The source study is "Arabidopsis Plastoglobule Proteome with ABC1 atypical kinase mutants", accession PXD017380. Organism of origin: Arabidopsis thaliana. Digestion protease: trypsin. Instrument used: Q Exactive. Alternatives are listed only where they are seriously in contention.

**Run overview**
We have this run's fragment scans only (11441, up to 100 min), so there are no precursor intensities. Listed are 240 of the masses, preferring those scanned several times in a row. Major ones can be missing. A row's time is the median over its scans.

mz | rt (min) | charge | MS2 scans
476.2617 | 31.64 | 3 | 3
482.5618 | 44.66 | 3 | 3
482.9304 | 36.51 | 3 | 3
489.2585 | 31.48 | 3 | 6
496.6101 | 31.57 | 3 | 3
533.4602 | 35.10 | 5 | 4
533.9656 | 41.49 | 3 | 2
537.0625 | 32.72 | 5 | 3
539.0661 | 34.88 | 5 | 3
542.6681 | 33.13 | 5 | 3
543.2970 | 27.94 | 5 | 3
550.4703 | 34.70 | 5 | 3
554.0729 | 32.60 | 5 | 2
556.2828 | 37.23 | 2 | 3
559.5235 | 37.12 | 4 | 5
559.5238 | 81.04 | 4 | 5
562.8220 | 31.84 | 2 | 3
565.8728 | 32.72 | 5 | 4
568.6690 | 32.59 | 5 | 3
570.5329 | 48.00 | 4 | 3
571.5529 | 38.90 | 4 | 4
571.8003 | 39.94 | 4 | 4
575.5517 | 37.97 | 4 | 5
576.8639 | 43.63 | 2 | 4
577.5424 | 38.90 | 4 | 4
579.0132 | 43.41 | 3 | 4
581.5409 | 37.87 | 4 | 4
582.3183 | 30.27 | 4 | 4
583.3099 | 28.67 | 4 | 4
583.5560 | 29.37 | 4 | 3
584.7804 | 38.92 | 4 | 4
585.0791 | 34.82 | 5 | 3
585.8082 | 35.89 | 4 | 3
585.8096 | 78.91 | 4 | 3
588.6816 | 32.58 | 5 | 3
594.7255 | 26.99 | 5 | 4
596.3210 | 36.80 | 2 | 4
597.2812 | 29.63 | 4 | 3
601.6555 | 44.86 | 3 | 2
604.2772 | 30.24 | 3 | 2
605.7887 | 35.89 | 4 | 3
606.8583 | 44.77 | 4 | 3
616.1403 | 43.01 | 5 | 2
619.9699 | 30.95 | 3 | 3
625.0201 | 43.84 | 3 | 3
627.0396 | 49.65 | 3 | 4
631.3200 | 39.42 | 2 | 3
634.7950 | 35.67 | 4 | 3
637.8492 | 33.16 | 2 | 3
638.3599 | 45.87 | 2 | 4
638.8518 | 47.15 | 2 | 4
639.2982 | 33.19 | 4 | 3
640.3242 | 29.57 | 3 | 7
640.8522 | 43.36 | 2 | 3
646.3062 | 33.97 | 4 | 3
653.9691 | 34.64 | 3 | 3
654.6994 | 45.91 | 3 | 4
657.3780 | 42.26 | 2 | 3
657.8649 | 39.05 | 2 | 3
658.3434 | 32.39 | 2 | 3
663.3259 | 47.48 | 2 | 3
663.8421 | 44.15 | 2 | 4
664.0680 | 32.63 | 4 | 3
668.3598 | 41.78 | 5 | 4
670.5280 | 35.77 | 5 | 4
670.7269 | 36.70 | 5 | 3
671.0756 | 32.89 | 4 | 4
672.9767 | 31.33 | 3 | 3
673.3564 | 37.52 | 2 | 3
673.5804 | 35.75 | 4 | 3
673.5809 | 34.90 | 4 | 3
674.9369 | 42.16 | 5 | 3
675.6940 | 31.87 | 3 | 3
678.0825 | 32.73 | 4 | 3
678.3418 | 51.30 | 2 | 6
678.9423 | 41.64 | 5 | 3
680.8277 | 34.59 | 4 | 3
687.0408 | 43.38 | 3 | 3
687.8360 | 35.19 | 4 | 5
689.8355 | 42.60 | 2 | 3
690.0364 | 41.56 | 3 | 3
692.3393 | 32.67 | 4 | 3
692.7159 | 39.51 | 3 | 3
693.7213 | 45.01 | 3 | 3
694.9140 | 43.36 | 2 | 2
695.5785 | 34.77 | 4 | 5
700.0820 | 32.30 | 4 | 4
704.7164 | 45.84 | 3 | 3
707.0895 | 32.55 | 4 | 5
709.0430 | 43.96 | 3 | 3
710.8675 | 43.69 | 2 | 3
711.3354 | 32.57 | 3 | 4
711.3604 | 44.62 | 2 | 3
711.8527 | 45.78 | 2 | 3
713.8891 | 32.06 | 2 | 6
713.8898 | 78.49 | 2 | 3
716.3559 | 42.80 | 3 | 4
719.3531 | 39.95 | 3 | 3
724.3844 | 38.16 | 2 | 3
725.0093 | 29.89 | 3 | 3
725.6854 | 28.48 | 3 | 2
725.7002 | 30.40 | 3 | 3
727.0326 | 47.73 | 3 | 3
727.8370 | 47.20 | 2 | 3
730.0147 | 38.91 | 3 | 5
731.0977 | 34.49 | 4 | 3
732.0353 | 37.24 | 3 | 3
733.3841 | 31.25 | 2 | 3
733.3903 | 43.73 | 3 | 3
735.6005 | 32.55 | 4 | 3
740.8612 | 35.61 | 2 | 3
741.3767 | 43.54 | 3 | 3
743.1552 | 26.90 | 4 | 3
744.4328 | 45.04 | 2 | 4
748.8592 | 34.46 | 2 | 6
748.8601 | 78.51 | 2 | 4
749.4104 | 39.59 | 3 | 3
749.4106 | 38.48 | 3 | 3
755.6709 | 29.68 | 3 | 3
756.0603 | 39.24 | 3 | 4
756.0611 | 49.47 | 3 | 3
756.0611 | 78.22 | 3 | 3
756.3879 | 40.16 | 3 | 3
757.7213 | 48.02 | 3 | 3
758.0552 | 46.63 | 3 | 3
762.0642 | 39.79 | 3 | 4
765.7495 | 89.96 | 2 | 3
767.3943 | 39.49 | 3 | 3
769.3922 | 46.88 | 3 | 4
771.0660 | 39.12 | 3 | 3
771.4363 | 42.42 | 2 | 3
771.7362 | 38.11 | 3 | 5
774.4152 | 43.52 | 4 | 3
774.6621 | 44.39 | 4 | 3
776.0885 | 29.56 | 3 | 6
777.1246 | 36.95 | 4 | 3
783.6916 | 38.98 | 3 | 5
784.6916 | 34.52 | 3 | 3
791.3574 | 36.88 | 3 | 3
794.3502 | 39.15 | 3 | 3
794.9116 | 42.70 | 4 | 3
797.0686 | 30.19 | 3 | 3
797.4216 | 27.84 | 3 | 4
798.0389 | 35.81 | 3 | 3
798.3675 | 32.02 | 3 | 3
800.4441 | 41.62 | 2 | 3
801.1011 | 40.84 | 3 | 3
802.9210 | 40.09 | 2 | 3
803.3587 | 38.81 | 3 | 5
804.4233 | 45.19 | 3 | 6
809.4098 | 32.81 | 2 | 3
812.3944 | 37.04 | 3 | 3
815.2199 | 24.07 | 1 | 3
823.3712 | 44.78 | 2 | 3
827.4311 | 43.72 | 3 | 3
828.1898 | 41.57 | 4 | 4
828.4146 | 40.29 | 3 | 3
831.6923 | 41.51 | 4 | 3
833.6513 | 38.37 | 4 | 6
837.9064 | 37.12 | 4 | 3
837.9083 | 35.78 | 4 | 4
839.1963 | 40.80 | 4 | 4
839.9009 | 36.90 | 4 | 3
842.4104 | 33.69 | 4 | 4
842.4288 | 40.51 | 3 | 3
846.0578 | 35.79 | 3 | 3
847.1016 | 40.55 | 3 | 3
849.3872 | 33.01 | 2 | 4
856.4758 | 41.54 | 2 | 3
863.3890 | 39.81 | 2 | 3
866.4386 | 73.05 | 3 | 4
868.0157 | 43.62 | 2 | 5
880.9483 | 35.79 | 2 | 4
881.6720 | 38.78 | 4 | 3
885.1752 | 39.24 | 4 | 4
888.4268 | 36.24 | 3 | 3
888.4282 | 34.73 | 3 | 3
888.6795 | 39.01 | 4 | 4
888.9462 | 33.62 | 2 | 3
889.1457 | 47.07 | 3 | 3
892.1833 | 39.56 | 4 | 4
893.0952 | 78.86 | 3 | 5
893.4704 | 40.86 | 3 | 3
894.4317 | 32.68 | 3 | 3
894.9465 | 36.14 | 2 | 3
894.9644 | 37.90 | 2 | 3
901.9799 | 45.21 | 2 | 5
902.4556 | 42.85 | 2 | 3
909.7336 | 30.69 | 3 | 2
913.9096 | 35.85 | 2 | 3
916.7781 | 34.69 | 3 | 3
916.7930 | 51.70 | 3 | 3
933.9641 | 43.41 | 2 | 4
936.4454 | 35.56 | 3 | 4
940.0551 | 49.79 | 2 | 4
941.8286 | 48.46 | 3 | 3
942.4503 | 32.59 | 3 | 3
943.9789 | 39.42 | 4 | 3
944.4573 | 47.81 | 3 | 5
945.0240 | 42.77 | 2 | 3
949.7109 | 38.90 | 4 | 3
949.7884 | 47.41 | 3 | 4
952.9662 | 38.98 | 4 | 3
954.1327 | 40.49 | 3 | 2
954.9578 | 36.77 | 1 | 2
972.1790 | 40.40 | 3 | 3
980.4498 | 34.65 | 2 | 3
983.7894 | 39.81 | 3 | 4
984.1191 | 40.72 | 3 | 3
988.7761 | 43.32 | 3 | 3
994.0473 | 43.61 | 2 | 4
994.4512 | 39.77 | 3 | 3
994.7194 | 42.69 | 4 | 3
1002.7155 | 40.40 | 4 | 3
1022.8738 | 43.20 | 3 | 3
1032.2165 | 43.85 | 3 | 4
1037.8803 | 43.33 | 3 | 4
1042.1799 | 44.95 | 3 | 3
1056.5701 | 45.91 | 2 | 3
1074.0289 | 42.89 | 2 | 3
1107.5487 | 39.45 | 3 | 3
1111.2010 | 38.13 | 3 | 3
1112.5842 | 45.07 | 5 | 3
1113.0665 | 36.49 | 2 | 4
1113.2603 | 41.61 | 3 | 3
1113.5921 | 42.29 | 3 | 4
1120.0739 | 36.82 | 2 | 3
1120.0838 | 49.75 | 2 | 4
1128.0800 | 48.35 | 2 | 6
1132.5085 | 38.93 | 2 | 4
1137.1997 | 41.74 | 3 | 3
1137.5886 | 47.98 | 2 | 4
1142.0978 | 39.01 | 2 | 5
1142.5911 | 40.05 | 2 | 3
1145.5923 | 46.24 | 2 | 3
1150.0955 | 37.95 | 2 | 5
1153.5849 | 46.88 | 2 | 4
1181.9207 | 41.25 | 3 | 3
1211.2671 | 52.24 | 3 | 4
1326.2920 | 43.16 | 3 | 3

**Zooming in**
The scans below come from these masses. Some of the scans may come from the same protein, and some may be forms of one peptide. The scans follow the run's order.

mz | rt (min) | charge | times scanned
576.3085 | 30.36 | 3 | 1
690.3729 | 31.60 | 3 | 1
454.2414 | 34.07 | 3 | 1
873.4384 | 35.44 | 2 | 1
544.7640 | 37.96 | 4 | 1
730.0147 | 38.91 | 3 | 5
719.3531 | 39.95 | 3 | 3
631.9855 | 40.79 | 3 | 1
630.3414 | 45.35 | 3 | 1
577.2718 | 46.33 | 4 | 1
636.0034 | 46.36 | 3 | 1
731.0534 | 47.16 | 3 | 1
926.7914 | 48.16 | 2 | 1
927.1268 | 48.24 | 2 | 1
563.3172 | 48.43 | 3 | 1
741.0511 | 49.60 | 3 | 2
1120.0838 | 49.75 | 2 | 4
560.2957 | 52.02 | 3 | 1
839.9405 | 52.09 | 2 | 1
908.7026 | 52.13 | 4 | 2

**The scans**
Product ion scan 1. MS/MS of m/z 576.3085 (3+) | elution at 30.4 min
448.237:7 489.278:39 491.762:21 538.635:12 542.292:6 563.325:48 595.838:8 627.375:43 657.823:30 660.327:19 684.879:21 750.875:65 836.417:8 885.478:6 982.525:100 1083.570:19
What each peak is: 448.237 -> y4, 491.762 -> y9²⁺, 542.292 -> y10²⁺, 657.823 -> y12²⁺, 660.327 -> y6, 750.875 -> y14²⁺, 885.478 -> y8, 982.525 -> y9, 1083.570 -> y10
Candidate: IISVAC(cam)TPPKPDTAEK [0.90]
From: Auxin transport protein BIG (BIG, Q9SRU2)

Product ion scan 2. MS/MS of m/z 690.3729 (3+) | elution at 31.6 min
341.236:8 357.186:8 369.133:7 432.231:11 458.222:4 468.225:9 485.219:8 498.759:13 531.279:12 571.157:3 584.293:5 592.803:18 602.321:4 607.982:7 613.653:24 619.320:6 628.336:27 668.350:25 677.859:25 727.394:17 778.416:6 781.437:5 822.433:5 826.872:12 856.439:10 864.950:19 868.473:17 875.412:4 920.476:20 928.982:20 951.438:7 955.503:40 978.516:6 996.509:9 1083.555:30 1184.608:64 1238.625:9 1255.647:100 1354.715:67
What each peak is: 584.293 -> y10-NH3²⁺, 592.803 -> y10²⁺, 619.320 -> y11-H2O²⁺, 668.350 -> y5, 677.859 -> y12²⁺, 727.394 -> y13²⁺, 781.437 -> y6, 856.439 -> y16-NH3²⁺, 864.950 -> y16²⁺, 868.473 -> y7, 920.476 -> y17-NH3²⁺, 928.982 -> y17²⁺, 955.503 -> y8, 978.516 -> y18²⁺, 1083.555 -> y9, 1184.608 -> y10, 1238.625 -> y11-NH3, 1255.647 -> y11, 1354.715 -> y12
Candidate: IVQSSTVVATQSSLHVQER [0.99]
From: Auxin transport protein BIG (BIG, Q9SRU2)

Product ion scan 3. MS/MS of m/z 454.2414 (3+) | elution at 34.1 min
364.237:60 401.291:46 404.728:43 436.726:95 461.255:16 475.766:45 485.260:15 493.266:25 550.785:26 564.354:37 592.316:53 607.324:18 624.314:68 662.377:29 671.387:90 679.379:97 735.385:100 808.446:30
What each peak is: 404.728 -> y8-CH4SO²⁺, 436.726 -> y8²⁺, 493.266 -> y9²⁺, 550.785 -> y10²⁺, 592.316 -> y11-CH4SO²⁺, 607.324 -> y5, 624.314 -> y11²⁺, 671.387 -> y7-CH4SO, 735.385 -> y7, 808.446 -> y8-CH4SO
Candidate: IFDLHGATLM(ox)AR [0.99]
From: Guanine nucleotide exchange factor SPIKE 1 (SPK1, Q8SAB7)

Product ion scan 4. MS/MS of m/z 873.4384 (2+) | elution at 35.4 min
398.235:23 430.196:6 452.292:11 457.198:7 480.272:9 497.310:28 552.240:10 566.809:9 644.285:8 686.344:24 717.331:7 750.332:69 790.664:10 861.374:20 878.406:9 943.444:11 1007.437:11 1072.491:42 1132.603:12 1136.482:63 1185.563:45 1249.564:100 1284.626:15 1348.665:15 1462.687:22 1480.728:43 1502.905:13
What each peak is: 398.235 -> b4, 457.198 -> internal PTEE, 480.272 -> b5-NH3, 497.310 -> b5, 552.240 -> y4, 750.332 -> y6, 861.374 -> y7-NH3, 878.406 -> y7, 943.444 -> y8-CH4SO, 1007.437 -> y8, 1136.482 -> y9, 1185.563 -> y10-CH4SO, 1249.564 -> y10, 1462.687 -> y12
Candidate: ALVNVLEEQPTEEM(ox)K [0.99]
From: Protein CELLULOSE SYNTHASE INTERACTIVE 1 (CSI1, F4IIM1)

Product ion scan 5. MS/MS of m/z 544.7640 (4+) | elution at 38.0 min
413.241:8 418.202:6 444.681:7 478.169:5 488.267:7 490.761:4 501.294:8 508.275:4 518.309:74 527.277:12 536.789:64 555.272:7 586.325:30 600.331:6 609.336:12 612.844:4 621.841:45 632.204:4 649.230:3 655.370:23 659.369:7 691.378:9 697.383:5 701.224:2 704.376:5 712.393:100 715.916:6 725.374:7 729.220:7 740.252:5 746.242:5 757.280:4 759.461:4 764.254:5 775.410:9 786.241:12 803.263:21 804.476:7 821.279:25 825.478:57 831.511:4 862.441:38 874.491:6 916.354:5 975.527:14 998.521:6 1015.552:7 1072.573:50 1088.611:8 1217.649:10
What each peak is: 413.241 -> y7²⁺, 478.169 -> b5, 508.275 -> y8²⁺, 518.309 -> y4, 536.789 -> y9²⁺, 586.325 -> y10²⁺, 621.841 -> y11²⁺, 632.204 -> b7-NH3, 649.230 -> b7, 655.370 -> y5, 712.393 -> y6, 746.242 -> b8-H2O, 757.280 -> b9-CH4SO, 764.254 -> b8, 803.263 -> b9-H2O, 821.279 -> b9, 825.478 -> y7, 916.354 -> b10-H2O, 998.521 -> y8-NH3, 1015.552 -> y8, 1072.573 -> y9
Candidate: AGSM(ox)DNGDGIAVGW(kyn)LGHPVFR [0.90]
From: Photosystem II CP47 reaction center protein (psbB, P56777)

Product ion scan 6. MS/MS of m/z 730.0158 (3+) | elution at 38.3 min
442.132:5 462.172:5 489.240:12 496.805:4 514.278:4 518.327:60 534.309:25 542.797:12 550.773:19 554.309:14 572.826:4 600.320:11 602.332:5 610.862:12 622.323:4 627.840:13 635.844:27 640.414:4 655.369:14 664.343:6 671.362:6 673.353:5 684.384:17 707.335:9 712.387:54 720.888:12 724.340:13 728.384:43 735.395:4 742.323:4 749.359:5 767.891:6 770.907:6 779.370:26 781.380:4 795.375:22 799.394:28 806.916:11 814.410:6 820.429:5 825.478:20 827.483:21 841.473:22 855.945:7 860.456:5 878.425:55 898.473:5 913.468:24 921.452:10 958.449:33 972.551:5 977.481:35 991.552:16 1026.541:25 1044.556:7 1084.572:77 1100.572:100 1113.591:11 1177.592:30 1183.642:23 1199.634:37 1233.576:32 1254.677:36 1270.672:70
What each peak is: 514.278 -> y8²⁺, 534.309 -> y4, 542.797 -> y9²⁺, 627.840 -> y11²⁺, 671.362 -> y5, 684.384 -> y12²⁺, 724.340 -> parent-NH3³⁺, 728.384 -> y6, 841.473 -> y7, 855.945 -> y16²⁺, 913.468 -> y17²⁺, 1084.572 -> y9, 1183.642 -> y10, 1254.677 -> y11
Candidate: AGSM(ox)DNGDGIAVGWLGHP(ox)VFR [0.40]; AGSMDNGDGIAVGW(ox)LGHP(ox)VFR [0.20]; AGSM(ox)DNGDGIAVGW(ox)LGHPVFR [0.10]
The doubt is over which residue is modified.
From: Photosystem II CP47 reaction center protein (psbB, P56777), if the peptide is right

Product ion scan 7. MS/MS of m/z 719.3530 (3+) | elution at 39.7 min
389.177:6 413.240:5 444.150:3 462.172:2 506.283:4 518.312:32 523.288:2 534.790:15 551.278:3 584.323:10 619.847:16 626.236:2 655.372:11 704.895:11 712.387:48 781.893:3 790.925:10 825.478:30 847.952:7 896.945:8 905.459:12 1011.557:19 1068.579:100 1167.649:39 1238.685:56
Relative to scan 5, the neutral mass is about 19.99 Da lighter. The peaks in common include that scan's y4, y5, y6, y7 and y7²⁺.
What each peak is: 413.240 -> y7²⁺, 462.172 -> b5, 506.283 -> y8²⁺, 518.312 -> y4, 534.790 -> y9²⁺, 584.323 -> y10²⁺, 619.847 -> y11²⁺, 655.372 -> y5, 704.895 -> y13²⁺, 712.387 -> y6, 790.925 -> y15²⁺, 825.478 -> y7, 847.952 -> y16²⁺, 896.945 -> y17-NH3²⁺, 905.459 -> y17²⁺, 1011.557 -> y8, 1068.579 -> y9, 1167.649 -> y10, 1238.685 -> y11
Candidate: AGSMDNGDGIAVGWLGHPVFR [0.99]
From: Photosystem II CP47 reaction center protein (psbB, P56777)

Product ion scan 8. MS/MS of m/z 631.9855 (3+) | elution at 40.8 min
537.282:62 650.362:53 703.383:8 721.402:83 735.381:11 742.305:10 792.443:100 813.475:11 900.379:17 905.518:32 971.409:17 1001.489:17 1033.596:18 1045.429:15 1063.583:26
What each peak is: 537.282 -> y4, 650.362 -> y5, 703.383 -> y6-H2O, 721.402 -> y6, 742.305 -> b7-H2O, 792.443 -> y7, 900.379 -> b9-H2O, 905.518 -> y8, 971.409 -> b10-H2O, 1063.583 -> y10
Candidate: EETQANSASALAAIFQSR [0.90]
From: Protein CELLULOSE SYNTHASE INTERACTIVE 1 (CSI1, F4IIM1)

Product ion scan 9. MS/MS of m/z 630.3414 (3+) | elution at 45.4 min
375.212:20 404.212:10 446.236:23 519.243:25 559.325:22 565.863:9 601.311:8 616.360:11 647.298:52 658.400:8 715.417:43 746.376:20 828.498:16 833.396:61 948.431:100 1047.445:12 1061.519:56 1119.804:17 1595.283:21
What each peak is: 404.212 -> y3, 446.236 -> b4, 519.243 -> y4, 559.325 -> b5, 647.298 -> y5, 658.400 -> b6, 715.417 -> b7, 746.376 -> y6, 828.498 -> b8, 833.396 -> y7, 948.431 -> y8, 1061.519 -> y9
Candidate: FVQALVGILDSVQDQEK [0.99]
From: Protein CELLULOSE SYNTHASE INTERACTIVE 1 (CSI1, F4IIM1)

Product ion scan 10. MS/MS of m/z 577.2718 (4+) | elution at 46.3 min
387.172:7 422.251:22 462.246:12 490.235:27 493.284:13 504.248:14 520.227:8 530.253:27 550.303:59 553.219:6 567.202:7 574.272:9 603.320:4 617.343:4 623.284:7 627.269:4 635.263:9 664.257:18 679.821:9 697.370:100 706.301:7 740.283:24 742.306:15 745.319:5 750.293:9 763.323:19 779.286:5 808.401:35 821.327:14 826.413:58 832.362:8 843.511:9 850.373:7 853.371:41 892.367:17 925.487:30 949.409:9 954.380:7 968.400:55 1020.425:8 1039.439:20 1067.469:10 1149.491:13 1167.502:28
What each peak is: 422.251 -> y3, 490.235 -> b5, 493.284 -> y4, 504.248 -> internal QVEF, 550.303 -> y5, 603.320 -> b6, 697.370 -> y6, 742.306 -> b7, 808.401 -> y7-H2O, 826.413 -> y7, 925.487 -> y8, 954.380 -> b9, 1067.469 -> b10
Candidate: DVFAGIDPDLDAQVEFGAFQK + an aluminium ion in place of three protons (+23.958 Da) (site open) [0.90]
From: Photosystem II CP47 reaction center protein (psbB, P56777)

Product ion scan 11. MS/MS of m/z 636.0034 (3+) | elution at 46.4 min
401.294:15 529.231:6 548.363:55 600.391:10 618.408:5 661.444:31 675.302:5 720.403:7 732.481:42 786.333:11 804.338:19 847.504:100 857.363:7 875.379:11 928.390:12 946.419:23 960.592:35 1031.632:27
What each peak is: 401.294 -> y3, 529.231 -> b6-H2O, 548.363 -> y4, 661.444 -> y5, 675.302 -> b7, 732.481 -> y6, 786.333 -> b8-H2O, 804.338 -> b8, 847.504 -> y7, 857.363 -> b9-H2O, 875.379 -> b9, 946.419 -> b10, 960.592 -> y8, 1031.632 -> y9
Candidate: TGSEATQEAALDALFLLR [0.99]
From: Protein CELLULOSE SYNTHASE INTERACTIVE 1 (CSI1, F4IIM1)

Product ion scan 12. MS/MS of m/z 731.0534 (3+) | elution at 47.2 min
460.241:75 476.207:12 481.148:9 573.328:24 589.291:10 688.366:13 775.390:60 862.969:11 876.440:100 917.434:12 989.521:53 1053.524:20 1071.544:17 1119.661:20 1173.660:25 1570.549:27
What each peak is: 460.241 -> y4, 476.207 -> b5, 573.328 -> y5, 589.291 -> b6, 688.366 -> y6, 775.390 -> y7, 876.440 -> y8, 989.521 -> y9, 1071.544 -> b11-H2O, 1173.660 -> y11
Candidate: SDTATISQLTALLTSDLPESK [0.90]
From: Protein CELLULOSE SYNTHASE INTERACTIVE 1 (CSI1, F4IIM1)

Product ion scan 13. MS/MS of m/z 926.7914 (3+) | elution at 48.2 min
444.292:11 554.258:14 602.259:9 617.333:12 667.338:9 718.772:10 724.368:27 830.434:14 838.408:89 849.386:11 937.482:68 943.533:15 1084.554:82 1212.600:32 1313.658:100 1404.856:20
What each peak is: 554.258 -> y4, 602.259 -> internal PNM(ox)TAA, 617.333 -> b6-H2O, 667.338 -> y5, 724.368 -> y6, 838.408 -> y7, 937.482 -> y8, 1084.554 -> y9, 1212.600 -> y10, 1313.658 -> y11
Candidate: LLSSSFPNM(ox)TAAEVTQFVNGLYESR isolated at M+1 [0.80]; LLSSSFP(ox)NMTAAEVTQFVNGLYESR isolated at M+1 [0.10]
The doubt is over which residue is modified.
From: Protein EXPORTIN 1A (XPO1, Q9SMV6)

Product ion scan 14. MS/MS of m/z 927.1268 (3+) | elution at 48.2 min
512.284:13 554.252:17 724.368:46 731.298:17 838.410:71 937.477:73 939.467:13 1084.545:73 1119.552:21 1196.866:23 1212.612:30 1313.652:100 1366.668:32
What each peak is: 554.252 -> y4, 724.368 -> y6, 838.410 -> y7, 937.477 -> y8, 1084.545 -> y9, 1212.612 -> y10, 1313.652 -> y11
Candidate: LLSSSFPNM(ox)TAAEVTQFVNGLYESR isolated at M+2 [0.80]; LLSSSFP(ox)NMTAAEVTQFVNGLYESR isolated at M+2 [0.10]
The doubt is over which residue is modified.
From: Protein EXPORTIN 1A (XPO1, Q9SMV6)

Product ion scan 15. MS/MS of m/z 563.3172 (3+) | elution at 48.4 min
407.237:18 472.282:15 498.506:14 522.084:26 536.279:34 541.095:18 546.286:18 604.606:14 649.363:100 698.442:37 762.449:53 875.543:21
What each peak is: 407.237 -> y3, 472.282 -> y4-CH4SO, 536.279 -> y4, 649.363 -> y5, 762.449 -> y6, 875.543 -> y7
Candidate: NIAETGLNLLLEM(ox)LK [0.90]
From: Protein EXPORTIN 1A (XPO1, Q9SMV6) (or a close relative)

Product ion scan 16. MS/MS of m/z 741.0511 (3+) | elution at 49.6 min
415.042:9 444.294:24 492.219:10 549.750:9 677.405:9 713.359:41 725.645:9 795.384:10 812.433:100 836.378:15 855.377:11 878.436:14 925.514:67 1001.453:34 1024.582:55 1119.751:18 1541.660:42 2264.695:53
What each peak is: 444.294 -> y4, 713.359 -> y7, 812.433 -> y8, 836.378 -> b7-H2O, 925.514 -> y9, 1001.453 -> b8, 1024.582 -> y10
Candidate: MPTFFETFPVVLVD(-h2o)GDGIVR [0.20]; MPTFFETFPVVLVDGD(-h2o)GIVR [0.20]
The doubt is over which residue is modified.
From: Photosystem II CP47 reaction center protein (psbB, P56777), if the peptide is right

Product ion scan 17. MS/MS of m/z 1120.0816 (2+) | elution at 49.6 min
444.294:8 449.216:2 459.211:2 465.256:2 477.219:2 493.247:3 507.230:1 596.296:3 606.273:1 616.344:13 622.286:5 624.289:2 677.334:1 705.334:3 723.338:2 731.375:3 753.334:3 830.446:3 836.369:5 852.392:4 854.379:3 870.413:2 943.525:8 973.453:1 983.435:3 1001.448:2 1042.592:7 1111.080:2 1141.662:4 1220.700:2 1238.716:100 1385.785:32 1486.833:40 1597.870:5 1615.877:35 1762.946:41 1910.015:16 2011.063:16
What each peak is: 444.294 -> y4, 459.211 -> b4-H2O, 477.219 -> b4, 493.247 -> internal PTFF, 596.296 -> a5, 606.273 -> b5-H2O, 616.344 -> y6, 622.286 -> internal PTFFE, 624.289 -> b5, 723.338 -> internal PTFFET, 731.375 -> y7, 753.334 -> b6, 830.446 -> y8, 836.369 -> b7-H2O, 854.379 -> b7, 943.525 -> y9, 973.453 -> a8, 983.435 -> b8-H2O, 1001.448 -> b8, 1042.592 -> y10, 1111.080 -> parent-H2O²⁺, 1141.662 -> y11, 1220.700 -> y12-H2O, 1238.716 -> y12, 1385.785 -> y13, 1486.833 -> y14, 1597.870 -> y15-H2O, 1615.877 -> y15, 1762.946 -> y16, 1910.015 -> y17, 2011.063 -> y18
Candidate: MPTFFETFPVVLVDGDGIVR [0.99]
From: Photosystem II CP47 reaction center protein (psbB, P56777)

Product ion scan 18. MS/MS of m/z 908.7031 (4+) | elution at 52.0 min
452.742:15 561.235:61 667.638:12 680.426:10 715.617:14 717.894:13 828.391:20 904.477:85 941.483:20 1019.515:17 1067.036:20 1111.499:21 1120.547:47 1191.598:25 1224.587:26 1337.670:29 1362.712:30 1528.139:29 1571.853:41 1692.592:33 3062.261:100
What each peak is: 452.742 -> y8²⁺, 561.235 -> internal PGGSFD, 904.477 -> y8, 1019.515 -> y9, 1111.499 -> b12, 1120.547 -> y10, 1191.598 -> y11, 1224.587 -> b13, 1337.670 -> b14, 1571.853 -> y15
Candidate: VAGDGPLGEAEDLLYPGGSFDPLGLATDPEAFAELK [0.60]
From: Chlorophyll a-b binding protein 2, chloroplastic (LHCB1.1, P0CJ48) (or a close relative), if the peptide is right

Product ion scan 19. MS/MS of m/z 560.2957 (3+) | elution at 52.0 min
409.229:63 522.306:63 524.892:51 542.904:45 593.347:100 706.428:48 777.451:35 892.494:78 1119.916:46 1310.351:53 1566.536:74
What each peak is: 522.306 -> y4, 593.347 -> y5, 706.428 -> y6, 892.494 -> y8
Candidate: SDAISEALDALAIFSR [0.90]
From: Protein CELLULOSE SYNTHASE INTERACTIVE 1 (CSI1, F4IIM1)

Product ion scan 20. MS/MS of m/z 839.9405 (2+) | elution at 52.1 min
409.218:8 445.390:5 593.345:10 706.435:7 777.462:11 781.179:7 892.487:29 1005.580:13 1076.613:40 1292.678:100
The same neutral mass as scan 19, in a different charge state and at about the same time. Shared peaks include scan 19's y5, y6 and y8.
What each peak is: 409.218 -> y3, 593.345 -> y5, 706.435 -> y6, 777.462 -> y7, 892.487 -> y8, 1005.580 -> y9, 1076.613 -> y10, 1292.678 -> y12
Candidate: SDAISEALDALAIFSR [0.99]
From: Protein CELLULOSE SYNTHASE INTERACTIVE 1 (CSI1, F4IIM1)

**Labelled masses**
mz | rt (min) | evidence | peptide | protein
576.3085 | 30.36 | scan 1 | IISVAC(cam)TPPKPDTAEK | BIG
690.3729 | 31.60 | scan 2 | IVQSSTVVATQSSLHVQER | BIG
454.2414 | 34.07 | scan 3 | IFDLHGATLM(ox)AR | SPK1
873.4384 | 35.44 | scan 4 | ALVNVLEEQPTEEM(ox)K | CSI1
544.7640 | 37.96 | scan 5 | AGSM(ox)DNGDGIAVGW(kyn)LGHPVFR | psbB
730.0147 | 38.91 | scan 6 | AGSM(ox)DNGDGIAVGWLGHP(ox)VFR (only a guess) | psbB, if the peptide is right
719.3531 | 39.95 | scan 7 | AGSMDNGDGIAVGWLGHPVFR | psbB
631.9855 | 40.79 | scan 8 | EETQANSASALAAIFQSR | CSI1
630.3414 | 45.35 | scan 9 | FVQALVGILDSVQDQEK | CSI1
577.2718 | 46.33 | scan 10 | DVFAGIDPDLDAQVEFGAFQK, carrying an aluminium ion in place of three protons (+23.958 Da) at an undetermined site | psbB
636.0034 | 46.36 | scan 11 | TGSEATQEAALDALFLLR | CSI1
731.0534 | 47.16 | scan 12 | SDTATISQLTALLTSDLPESK | CSI1
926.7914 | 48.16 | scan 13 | LLSSSFPNM(ox)TAAEVTQFVNGLYESR isolated at M+1 (site uncertain) | XPO1
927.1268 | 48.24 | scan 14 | LLSSSFPNM(ox)TAAEVTQFVNGLYESR isolated at M+2 (site uncertain) | XPO1
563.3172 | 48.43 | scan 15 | NIAETGLNLLLEM(ox)LK | XPO1 (or a close relative)
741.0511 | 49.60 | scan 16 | MPTFFETFPVVLVD(-h2o)GDGIVR (only a guess) | psbB, if the peptide is right
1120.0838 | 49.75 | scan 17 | MPTFFETFPVVLVDGDGIVR | psbB
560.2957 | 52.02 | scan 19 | SDAISEALDALAIFSR | CSI1
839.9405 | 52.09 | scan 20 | SDAISEALDALAIFSR | CSI1
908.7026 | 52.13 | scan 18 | VAGDGPLGEAEDLLYPGGSFDPLGLATDPEAFAELK (uncertain) | LHCB1.1 (or a close relative), if the peptide is right

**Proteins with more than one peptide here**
- Scans 1 and 2: 2 peptides of Auxin transport protein BIG (BIG, Q9SRU2). These scans cover residues 2856-2874 and 3809-3824 of its 5098 residues.
- Scans 4, 8, 9, 11, 12, 19 and 20: 6 peptides of Protein CELLULOSE SYNTHASE INTERACTIVE 1 (CSI1, F4IIM1). These scans cover residues 608-628, 670-687, 843-858, 971-987, 1829-1843 and 1964-1981 of its 2150 residues.
- Scans 5, 7, 10 and 17: 3 peptides of Photosystem II CP47 reaction center protein (psbB, P56777). These scans cover residues 327-347, 359-378 and 477-497 of its 508 residues. Scans 6 and 16 may belong here too.
- Scans 13, 14 and 15: 2 peptides of Protein EXPORTIN 1A (XPO1, Q9SMV6). These scans cover residues 891-905 and 988-1012 of its 1075 residues. 1 of the peptides could also come from a close relative.